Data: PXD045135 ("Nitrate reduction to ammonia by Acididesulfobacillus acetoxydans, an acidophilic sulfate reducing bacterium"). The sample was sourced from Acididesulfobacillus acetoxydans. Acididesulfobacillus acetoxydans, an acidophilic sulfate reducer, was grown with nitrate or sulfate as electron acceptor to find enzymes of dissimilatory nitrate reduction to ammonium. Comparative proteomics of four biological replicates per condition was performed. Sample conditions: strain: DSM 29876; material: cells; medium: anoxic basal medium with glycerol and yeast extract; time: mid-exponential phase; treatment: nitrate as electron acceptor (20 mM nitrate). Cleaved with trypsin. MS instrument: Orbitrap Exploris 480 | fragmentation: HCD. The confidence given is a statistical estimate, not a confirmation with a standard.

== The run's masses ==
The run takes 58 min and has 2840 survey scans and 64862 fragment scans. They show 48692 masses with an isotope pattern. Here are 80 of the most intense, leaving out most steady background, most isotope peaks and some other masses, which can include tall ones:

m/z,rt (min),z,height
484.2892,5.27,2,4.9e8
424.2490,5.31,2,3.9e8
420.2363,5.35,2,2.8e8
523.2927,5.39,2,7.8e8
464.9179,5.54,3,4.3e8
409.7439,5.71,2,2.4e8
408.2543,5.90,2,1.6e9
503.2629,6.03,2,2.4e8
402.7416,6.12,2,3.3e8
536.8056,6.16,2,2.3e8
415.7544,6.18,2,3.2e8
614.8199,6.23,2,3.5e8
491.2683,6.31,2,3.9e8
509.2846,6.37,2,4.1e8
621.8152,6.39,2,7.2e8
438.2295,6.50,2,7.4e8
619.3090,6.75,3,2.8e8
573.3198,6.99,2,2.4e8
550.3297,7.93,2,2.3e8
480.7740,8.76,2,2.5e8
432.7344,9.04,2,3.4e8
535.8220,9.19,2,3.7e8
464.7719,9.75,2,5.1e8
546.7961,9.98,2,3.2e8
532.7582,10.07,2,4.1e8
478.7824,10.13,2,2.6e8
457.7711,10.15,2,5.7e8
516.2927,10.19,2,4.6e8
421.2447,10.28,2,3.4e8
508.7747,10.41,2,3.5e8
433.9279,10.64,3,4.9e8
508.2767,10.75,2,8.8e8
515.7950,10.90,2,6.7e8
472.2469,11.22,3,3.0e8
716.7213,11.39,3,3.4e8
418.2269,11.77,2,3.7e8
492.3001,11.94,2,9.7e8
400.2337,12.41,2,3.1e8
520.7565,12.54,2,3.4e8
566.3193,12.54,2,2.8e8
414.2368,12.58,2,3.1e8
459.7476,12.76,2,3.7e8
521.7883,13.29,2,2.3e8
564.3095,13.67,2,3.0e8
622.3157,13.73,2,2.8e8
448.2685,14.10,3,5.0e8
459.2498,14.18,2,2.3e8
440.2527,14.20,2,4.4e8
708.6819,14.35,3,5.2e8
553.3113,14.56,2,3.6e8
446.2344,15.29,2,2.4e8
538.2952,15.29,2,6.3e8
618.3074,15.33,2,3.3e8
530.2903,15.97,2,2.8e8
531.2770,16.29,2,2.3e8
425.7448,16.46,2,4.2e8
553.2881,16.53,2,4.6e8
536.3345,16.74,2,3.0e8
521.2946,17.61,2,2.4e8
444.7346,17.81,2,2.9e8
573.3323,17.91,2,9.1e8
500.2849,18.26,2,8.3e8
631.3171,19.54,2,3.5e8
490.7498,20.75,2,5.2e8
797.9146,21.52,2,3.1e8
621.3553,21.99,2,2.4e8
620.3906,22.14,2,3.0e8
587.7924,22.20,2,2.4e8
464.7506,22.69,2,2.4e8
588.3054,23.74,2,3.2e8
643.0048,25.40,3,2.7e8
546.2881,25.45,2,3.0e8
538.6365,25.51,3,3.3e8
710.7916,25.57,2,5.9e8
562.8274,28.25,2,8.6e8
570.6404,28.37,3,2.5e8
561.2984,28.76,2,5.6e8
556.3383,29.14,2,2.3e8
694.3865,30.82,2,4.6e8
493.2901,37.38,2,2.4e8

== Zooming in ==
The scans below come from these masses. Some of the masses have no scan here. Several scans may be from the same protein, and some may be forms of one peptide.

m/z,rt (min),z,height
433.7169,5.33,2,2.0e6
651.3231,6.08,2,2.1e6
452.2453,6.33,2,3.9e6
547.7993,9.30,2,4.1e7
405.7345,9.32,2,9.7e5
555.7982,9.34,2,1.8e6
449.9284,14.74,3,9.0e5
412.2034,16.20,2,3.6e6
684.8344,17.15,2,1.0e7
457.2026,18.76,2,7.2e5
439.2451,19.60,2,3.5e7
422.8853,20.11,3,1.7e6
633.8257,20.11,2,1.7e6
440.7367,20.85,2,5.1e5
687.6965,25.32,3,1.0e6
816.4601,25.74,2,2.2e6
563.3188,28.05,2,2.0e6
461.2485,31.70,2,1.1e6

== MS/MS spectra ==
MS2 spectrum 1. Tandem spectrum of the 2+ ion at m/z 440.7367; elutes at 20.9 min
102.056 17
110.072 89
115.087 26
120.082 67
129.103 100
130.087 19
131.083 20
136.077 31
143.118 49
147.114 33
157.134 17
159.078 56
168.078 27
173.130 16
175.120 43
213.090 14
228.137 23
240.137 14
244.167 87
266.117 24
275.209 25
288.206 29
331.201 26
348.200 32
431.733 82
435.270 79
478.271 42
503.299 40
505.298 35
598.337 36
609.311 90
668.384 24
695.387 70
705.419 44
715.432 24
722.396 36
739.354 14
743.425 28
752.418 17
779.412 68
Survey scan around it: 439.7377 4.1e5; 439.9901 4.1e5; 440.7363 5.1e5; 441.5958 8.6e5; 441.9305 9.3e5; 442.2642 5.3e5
Proposed sequence: TGLMFSPK
How sure: 0.99
Peaks accounted for: imm(F) at 120.082; y1-H2O at 129.103; y1-NH3 at 130.087; a2 at 131.083; y1 at 147.114; b2 at 159.078; y2 at 244.167; y3 at 331.201; prec-H2O++ at 431.733; y4 at 478.271; y5 at 609.311; y6 at 722.396; y7 at 779.412

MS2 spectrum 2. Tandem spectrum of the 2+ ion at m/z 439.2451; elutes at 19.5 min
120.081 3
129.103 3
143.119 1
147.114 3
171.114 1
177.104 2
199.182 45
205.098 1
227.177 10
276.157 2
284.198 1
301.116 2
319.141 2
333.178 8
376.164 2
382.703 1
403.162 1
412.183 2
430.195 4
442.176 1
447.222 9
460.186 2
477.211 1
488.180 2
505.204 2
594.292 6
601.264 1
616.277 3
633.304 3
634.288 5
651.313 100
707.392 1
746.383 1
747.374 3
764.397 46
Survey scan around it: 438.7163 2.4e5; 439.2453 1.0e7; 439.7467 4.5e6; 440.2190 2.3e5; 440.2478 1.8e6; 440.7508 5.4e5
Proposed sequence: ILGFNGEK
How sure: 0.99
Peaks accounted for: imm(F) at 120.081; y1-H2O at 129.103; internal LG-CO at 143.119; y1 at 147.114; internal LG at 171.114; internal GF-CO at 177.104; a2 at 199.182; internal GF at 205.098; b2 at 227.177; y2 at 276.157; b3 at 284.198; internal NGE at 301.116; internal GFN at 319.141; y3 at 333.178; internal GFNG at 376.164; y7++ at 382.703; y4-NH3 at 430.195; y4 at 447.222; y5 at 594.292; y6-H2O at 633.304; y6-NH3 at 634.288; y6 at 651.313; y7-H2O at 746.383; y7-NH3 at 747.374; y7 at 764.397

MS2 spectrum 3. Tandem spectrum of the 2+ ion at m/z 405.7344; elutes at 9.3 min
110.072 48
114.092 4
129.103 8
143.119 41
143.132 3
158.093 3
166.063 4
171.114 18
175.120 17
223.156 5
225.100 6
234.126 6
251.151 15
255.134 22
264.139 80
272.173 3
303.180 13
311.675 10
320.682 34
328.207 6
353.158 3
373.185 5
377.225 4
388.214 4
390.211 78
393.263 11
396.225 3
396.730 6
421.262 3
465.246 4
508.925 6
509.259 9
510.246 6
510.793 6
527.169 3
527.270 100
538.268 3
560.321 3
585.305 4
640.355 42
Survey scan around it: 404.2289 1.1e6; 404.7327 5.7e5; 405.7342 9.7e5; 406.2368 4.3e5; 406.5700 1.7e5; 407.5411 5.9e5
Proposed sequence: GLLHSGAR
How sure: 0.99
Peaks accounted for: imm(H) at 110.072; a2 at 143.119; y1-NH3 at 158.093; b2 at 171.114; y1 at 175.120; internal LH-CO at 223.156; internal HS at 225.100; internal LH at 251.151; y5-H2O++ at 255.134; y5++ at 264.139; y3 at 303.180; y6-H2O++ at 311.675; y6++ at 320.682; internal HSGA at 353.158; y4-NH3 at 373.185; y7++ at 377.225; y4 at 390.211; a4 at 393.263; prec-H2O++ at 396.730; b4 at 421.262; y5-H2O at 509.259; y5-NH3 at 510.246; y5 at 527.270; y6 at 640.355

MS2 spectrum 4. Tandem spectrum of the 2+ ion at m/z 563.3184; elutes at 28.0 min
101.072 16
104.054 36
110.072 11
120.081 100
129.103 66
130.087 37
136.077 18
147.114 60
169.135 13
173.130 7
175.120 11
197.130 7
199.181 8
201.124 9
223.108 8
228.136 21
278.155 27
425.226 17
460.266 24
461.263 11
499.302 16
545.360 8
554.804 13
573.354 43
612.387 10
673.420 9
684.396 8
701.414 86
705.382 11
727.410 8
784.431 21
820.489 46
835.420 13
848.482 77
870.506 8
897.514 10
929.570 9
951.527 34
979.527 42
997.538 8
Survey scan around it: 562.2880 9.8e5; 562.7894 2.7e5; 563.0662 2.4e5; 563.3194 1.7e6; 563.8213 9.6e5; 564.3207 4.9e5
Proposed sequence: RVGFLQFMK
How sure: 0.99
Peaks accounted for: imm(Q) at 101.072; imm(M) at 104.054; imm(F) at 120.081; y1-H2O at 129.103; y1-NH3 at 130.087; y1 at 147.114; y2 at 278.155; y3 at 425.226; b4 at 460.266; a5 at 545.360; prec-NH3++ at 554.804; b5 at 573.354; a6 at 673.420; b6 at 701.414; a7 at 820.489; b7 at 848.482; a8 at 951.527; b8 at 979.527
Likely co-fragmented peptide: LNLGDIGGIPR [z=2] - y1 at 175.120; b2 at 228.136; y5 at 499.302; y6 at 612.387; y7 at 727.410; y8 at 784.431

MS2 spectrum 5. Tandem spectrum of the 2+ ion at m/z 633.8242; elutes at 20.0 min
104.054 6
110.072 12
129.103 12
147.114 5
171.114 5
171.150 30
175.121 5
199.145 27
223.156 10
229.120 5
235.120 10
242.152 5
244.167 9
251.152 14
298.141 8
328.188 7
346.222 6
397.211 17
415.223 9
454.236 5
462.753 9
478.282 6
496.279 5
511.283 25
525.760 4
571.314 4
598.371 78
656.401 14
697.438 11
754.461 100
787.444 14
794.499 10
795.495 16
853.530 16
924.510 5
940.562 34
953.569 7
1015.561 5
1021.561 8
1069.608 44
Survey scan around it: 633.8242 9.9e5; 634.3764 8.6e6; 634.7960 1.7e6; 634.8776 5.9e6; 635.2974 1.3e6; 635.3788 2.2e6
Proposed sequence: MNPHMPLEGLK
How sure: 0.99
Peaks accounted for: imm(M) at 104.054; imm(H) at 110.072; y1-H2O at 129.103; y1 at 147.114; y8-NH3++ at 454.236; y8++ at 462.753; y9++ at 511.283; y6 at 656.401; y7 at 787.444; y8 at 924.510; y9 at 1021.561
Likely co-fragmented peptide: VVESVGVPVQVR [z=2] - y1 at 175.121; b2 at 199.145; b3 at 328.188; b4 at 415.223; b6 at 571.314; y5 at 598.371; y6 at 697.438; y7 at 754.461; y8 at 853.530; y9 at 940.562; y10 at 1069.608

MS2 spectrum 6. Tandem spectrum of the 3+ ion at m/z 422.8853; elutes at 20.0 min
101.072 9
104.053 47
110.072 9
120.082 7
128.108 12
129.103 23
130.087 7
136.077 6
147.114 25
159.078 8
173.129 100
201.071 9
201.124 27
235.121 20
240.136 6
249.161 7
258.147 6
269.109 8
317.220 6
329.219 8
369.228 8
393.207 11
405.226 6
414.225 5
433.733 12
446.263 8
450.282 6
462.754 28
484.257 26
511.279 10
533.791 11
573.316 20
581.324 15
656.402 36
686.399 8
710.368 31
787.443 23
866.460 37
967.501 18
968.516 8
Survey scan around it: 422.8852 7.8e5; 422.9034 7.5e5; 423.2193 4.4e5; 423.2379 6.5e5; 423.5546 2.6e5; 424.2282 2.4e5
Same neutral mass as scan 5, in a different charge state and at about the same time. Shared peaks include that scan's y1, y6, y7, y8++ and y9++.
Proposed sequence: MNPHMPLEGLK
How sure: 0.99
Peaks accounted for: imm(M) at 104.053; imm(H) at 110.072; y1-H2O at 129.103; y1-NH3 at 130.087; y1 at 147.114; y3 at 317.220; y4 at 446.263; y8++ at 462.754; y9++ at 511.279; y6 at 656.402; y7 at 787.443
Likely co-fragmented peptide: TVVTGVEMFRK [z=3] - b2 at 201.124; y3 at 450.282; y4 at 581.324; y5 at 710.368; y7 at 866.460

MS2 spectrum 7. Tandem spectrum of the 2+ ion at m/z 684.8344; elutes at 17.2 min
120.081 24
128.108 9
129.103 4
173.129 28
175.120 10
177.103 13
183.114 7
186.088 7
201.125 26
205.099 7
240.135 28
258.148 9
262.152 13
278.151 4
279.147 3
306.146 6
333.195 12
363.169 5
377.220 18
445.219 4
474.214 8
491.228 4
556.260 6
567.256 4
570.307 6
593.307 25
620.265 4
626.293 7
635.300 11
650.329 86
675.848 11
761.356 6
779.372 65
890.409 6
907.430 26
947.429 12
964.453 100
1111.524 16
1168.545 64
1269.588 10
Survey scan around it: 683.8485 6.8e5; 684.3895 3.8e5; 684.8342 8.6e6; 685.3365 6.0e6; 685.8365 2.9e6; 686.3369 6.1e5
Proposed sequence: VTGFGQEGPYASR
How sure: 0.99
Peaks accounted for: imm(F) at 120.081; a2 at 173.129; y1 at 175.120; internal GF-CO at 177.103; b2-H2O at 183.114; internal GQ at 186.088; b2 at 201.125; internal GF at 205.099; b3-H2O at 240.135; b3 at 258.148; y2 at 262.152; internal TGF at 306.146; internal TGFG at 363.169; y9-NH3++ at 474.214; y10++ at 556.260; y5 at 593.307; y12-H2O++ at 626.293; y12++ at 635.300; y6 at 650.329; y7-H2O at 761.356; y7 at 779.372; y8-NH3 at 890.409; y8 at 907.430; y9-NH3 at 947.429; y9 at 964.453; y10 at 1111.524; y11 at 1168.545; y12 at 1269.588

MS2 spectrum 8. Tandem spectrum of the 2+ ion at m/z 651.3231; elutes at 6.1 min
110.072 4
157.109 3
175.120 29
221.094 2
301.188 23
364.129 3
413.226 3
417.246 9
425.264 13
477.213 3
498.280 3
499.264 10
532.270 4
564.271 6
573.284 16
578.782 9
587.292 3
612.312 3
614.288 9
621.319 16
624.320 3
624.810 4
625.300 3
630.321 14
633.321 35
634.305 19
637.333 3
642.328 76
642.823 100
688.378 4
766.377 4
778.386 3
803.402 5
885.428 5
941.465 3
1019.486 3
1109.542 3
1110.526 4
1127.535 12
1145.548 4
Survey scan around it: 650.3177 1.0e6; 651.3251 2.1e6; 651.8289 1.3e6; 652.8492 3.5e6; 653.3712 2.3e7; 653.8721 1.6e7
Proposed sequence: GAHNREIYGER
How sure: 0.99
Peaks accounted for: imm(H) at 110.072; y1-H2O at 157.109; y1 at 175.120; b10++ at 564.271; y9-NH3++ at 578.782; y9++ at 587.292; y10-NH3++ at 614.288; y5 at 637.333; prec-H2O++ at 642.328; y6 at 766.377; b7 at 778.386; b8 at 941.465; y8-NH3 at 1019.486; b10 at 1127.535

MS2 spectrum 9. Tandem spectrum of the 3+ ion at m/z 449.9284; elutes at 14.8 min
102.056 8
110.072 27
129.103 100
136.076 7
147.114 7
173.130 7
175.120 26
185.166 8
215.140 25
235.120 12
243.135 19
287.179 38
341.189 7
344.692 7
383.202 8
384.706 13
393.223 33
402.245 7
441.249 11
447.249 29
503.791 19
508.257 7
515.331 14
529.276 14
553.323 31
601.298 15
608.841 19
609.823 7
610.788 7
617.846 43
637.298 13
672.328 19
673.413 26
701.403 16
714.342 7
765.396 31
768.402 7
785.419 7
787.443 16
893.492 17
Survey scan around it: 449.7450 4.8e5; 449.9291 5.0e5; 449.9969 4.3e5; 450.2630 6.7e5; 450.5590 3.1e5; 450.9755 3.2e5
Proposed sequence: LEVLKKEDFAR
How sure: 0.99
Peaks accounted for: imm(E) at 102.056; y1 at 175.120; a2 at 215.140; b2 at 243.135; y6++ at 383.202; y3 at 393.223; y7++ at 447.249; y8++ at 503.791; y4 at 508.257; y9++ at 553.323; y10-H2O++ at 608.841; y10++ at 617.846; y5 at 637.298; y6 at 765.396; y7 at 893.492

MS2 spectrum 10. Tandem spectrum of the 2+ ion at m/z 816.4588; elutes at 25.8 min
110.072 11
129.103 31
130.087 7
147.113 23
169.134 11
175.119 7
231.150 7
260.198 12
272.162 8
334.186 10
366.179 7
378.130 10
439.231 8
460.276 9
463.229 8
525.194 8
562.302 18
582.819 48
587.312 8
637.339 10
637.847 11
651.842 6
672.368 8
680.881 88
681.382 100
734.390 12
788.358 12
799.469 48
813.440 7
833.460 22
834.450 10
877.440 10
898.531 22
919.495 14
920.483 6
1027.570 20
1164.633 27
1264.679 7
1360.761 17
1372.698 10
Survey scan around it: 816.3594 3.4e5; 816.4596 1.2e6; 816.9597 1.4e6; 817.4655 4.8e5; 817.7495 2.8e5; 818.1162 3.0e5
Proposed sequence: TGIPVHEVPLEEALK
How sure: 0.99
Peaks accounted for: imm(H) at 110.072; y1-H2O at 129.103; y1-NH3 at 130.087; y1 at 147.113; y2 at 260.198; b3 at 272.162; internal VHE at 366.179; y4 at 460.276; internal PVHEV at 562.302; y10++ at 582.819; y12-NH3++ at 672.368; y12++ at 680.881; y12++ 13C at 681.382; b7 at 734.390; y7 at 799.469; b8 at 833.460; y8 at 898.531; y9 at 1027.570; y10 at 1164.633; y12 at 1360.761; b13 at 1372.698

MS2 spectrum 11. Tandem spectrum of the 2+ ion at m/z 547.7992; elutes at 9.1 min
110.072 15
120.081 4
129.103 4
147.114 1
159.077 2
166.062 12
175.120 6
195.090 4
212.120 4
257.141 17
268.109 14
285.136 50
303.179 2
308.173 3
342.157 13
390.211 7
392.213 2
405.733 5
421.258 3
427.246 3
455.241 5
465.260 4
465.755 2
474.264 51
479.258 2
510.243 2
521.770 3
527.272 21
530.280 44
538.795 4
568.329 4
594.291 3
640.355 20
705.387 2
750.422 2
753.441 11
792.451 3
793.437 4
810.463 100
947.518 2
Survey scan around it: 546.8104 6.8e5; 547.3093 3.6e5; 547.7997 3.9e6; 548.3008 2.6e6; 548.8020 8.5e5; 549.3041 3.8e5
Compared with scan 3, the neutral mass is about 284.13 Da heavier. The two peak together, so the shorter may have broken off the longer in the ion source. Recurring here: that scan's y1, y3, y4, y5 and y6. Moved by the same mass: scan 3's b2 to 455.241 (b4 here), b4 to 705.387 (b6 here).
Proposed sequence: FHGLLHSGAR
How sure: 0.99
Peaks accounted for: imm(H) at 110.072; imm(F) at 120.081; y1 at 175.120; internal HG at 195.090; a2 at 257.141; b2 at 285.136; y3 at 303.179; internal HGL at 308.173; b3 at 342.157; y4 at 390.211; y8++ at 405.733; internal HGLL at 421.258; a4 at 427.246; b4 at 455.241; y9-H2O++ at 465.260; y9-NH3++ at 465.755; y9++ at 474.264; y5-NH3 at 510.243; y5 at 527.272; prec-H2O++ at 538.795; b5 at 568.329; y6 at 640.355; b6 at 705.387; y7 at 753.441; y8-H2O at 792.451; y8-NH3 at 793.437; y8 at 810.463; y9 at 947.518

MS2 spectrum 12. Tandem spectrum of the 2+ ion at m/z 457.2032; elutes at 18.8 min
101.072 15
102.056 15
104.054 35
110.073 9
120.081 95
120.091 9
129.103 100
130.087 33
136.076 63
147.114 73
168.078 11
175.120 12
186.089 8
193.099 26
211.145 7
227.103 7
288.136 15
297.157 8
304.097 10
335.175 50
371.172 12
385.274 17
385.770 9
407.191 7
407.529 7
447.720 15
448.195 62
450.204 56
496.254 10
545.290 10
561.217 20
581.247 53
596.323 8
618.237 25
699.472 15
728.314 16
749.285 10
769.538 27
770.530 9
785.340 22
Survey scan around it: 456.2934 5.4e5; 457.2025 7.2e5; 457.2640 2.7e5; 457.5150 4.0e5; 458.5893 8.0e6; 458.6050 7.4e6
Proposed sequence: QGFMDGMK
How sure: 0.99
Peaks accounted for: a1 at 101.072; imm(M) at 104.054; imm(F) at 120.081; y1-H2O at 129.103; y1-NH3 at 130.087; y1 at 147.114; b2-H2O at 168.078; b2 at 186.089; internal MDG at 304.097; y3 at 335.175; prec-H2O++ at 448.195; y4 at 450.204; b5-H2O at 561.217; y5 at 581.247; b6-H2O at 618.237; y6 at 728.314; b7-H2O at 749.285; y7 at 785.340

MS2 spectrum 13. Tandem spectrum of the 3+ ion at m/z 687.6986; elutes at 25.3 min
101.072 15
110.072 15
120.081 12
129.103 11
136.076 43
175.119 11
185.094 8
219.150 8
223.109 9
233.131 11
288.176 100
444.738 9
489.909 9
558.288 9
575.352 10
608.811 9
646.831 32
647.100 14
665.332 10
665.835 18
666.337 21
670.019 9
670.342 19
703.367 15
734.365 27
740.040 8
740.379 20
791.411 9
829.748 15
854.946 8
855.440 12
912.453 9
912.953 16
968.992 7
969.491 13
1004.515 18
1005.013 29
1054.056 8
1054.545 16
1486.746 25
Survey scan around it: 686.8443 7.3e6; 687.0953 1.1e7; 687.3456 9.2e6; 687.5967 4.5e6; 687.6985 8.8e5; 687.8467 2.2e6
Proposed sequence: VFQAMGRPELIEDPRFR
How sure: 0.60
Peaks accounted for: imm(Q) at 101.072; imm(F) at 120.081; y1 at 175.119; a2 at 219.150; y4++ at 288.176; y4 at 575.352; b13 at 1486.746

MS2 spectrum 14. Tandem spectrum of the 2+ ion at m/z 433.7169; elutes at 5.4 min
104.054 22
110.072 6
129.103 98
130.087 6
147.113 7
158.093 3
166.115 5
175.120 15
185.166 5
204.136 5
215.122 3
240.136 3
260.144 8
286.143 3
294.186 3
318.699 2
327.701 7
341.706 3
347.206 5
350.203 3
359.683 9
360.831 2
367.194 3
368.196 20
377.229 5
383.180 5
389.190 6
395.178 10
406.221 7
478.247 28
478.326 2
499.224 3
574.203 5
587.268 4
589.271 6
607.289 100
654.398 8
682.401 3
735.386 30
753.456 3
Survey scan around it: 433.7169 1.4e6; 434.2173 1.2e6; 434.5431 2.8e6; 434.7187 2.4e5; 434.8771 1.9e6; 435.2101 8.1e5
Proposed sequence: MKEMTAR
How sure: 0.99
Peaks accounted for: imm(M) at 104.054; y1-NH3 at 158.093; y1 at 175.120; b2 at 260.144; y3 at 347.206; y6-NH3++ at 359.683; y6++ at 368.196; b3 at 389.190; y4 at 478.247; y5 at 607.289; y6 at 735.386

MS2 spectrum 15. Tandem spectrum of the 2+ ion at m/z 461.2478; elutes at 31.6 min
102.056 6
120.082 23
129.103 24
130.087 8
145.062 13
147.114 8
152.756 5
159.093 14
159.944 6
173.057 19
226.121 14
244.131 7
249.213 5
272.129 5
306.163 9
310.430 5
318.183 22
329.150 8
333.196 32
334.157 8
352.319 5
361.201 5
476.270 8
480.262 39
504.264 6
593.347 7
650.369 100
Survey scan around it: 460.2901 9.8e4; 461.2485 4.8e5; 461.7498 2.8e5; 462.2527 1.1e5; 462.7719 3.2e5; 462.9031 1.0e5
Proposed sequence: DGVGIFWK
How sure: 0.99
Peaks accounted for: imm(F) at 120.082; y1-H2O at 129.103; y1-NH3 at 130.087; a2 at 145.062; y1 at 147.114; imm(W) at 159.093; b2 at 173.057; a3 at 244.131; b3 at 272.129; internal FW-CO at 306.163; internal GIF at 318.183; b4 at 329.150; y2 at 333.196; internal FW at 334.157; y3 at 480.262; internal GIFW at 504.264; y4 at 593.347; y5 at 650.369

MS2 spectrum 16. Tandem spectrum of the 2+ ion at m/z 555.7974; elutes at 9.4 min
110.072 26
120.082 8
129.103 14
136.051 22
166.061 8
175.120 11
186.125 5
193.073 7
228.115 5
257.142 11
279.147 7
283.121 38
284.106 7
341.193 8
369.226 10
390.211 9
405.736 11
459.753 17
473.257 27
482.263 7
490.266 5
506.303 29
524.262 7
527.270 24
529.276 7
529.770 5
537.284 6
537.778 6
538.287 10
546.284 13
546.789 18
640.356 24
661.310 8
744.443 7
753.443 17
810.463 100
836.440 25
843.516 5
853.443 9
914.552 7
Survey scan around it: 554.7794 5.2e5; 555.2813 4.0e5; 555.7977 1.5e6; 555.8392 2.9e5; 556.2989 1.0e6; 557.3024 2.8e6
Relative to scan 11, the neutral mass is about 16.00 Da heavier. The peaks in common include scan 11's y1, y4, y5, y6, y7, y8 and y8++. Shifted by that mass, divided by the ion's charge: that scan's y9++ to 482.263.
Proposed sequence: FH(+15.99)GLLHSGAR
How sure: 0.90
Peaks accounted for: imm(H) at 110.072; imm(F) at 120.082; y1 at 175.120; b2-H2O at 283.121; y4 at 390.211; y8++ at 405.736; y9-H2O++ at 473.257; y9++ at 482.263; y5 at 527.270; prec-H2O++ at 546.789; y6 at 640.356; y7 at 753.443; y8 at 810.463

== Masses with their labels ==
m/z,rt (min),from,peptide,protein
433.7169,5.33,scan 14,MKEMTAR,Uroporphyrinogen decarboxylase (A0A8S0W7Z3)
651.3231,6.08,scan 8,GAHNREIYGER,CaiB/baiF CoA-transferase protein C7orf10 homolog (A0A8S0WFQ5)
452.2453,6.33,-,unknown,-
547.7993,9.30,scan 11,FHGLLHSGAR,glycerol-3-phosphate dehydrogenase (A0A8S0W2E3)
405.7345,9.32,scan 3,GLLHSGAR,glycerol-3-phosphate dehydrogenase (A0A8S0W2E3)
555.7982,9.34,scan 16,FH(+15.99)GLLHSGAR,glycerol-3-phosphate dehydrogenase (A0A8S0W2E3)
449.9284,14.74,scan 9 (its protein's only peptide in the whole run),LEVLKKEDFAR,Methyltransferase (A0A8S0Y4Y1) (rests on one peptide)
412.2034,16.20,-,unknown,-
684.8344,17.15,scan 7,VTGFGQEGPYASR,CaiB/baiF CoA-transferase protein C7orf10 homolog (A0A8S0WFQ5)
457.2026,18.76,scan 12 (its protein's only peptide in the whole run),QGFMDGMK,Uncharacterized protein (A0A8S0XCH1) (rests on one peptide)
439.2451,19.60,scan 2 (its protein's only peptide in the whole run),ILGFNGEK,4Fe-4S ferredoxin-type iron-sulfur binding domain profile (A0A8S0W1V9) (rests on one peptide)
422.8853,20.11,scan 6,MNPHMPLEGLK,CaiB/baiF CoA-transferase protein C7orf10 homolog (A0A8S0WFQ5)
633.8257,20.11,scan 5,MNPHMPLEGLK,CaiB/baiF CoA-transferase protein C7orf10 homolog (A0A8S0WFQ5)
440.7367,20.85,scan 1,TGLMFSPK,Uroporphyrinogen decarboxylase (A0A8S0W7Z3)
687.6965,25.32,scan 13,VFQAMGRPELIEDPRFR (uncertain),"CaiB/baiF CoA-transferase protein C7orf10 homolog (A0A8S0WFQ5), if the peptide is right"
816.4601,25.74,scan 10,TGIPVHEVPLEEALK,glycerol-3-phosphate dehydrogenase (A0A8S0W2E3)
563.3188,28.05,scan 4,RVGFLQFMK,"Cob(I)yrinic acid a,c-diamide adenosyltransferase (A0A8S0XBI1)"
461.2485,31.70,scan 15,DGVGIFWK,CaiB/baiF CoA-transferase protein C7orf10 homolog (A0A8S0WFQ5)

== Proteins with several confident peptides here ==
- Scans 1 and 14: 2 peptides of Uroporphyrinogen decarboxylase (DEACI_1975, A0A8S0W7Z3). These scans cover residues 1-7 and 223-230 of its 365 residues.
- Scans 3, 10, 11 and 16: 3 peptides of glycerol-3-phosphate dehydrogenase (DEACI_1301, A0A8S0W2E3). These scans cover residues 47-56 and 111-125 of its 549 residues.
- Scans 5, 6, 7, 8 and 15: 4 peptides of CaiB/baiF CoA-transferase protein C7orf10 homolog (DEACI_1916, A0A8S0WFQ5). These scans cover residues 1-11, 55-62, 125-137 and 373-383 of its 400 residues. Scan 13 may belong here too.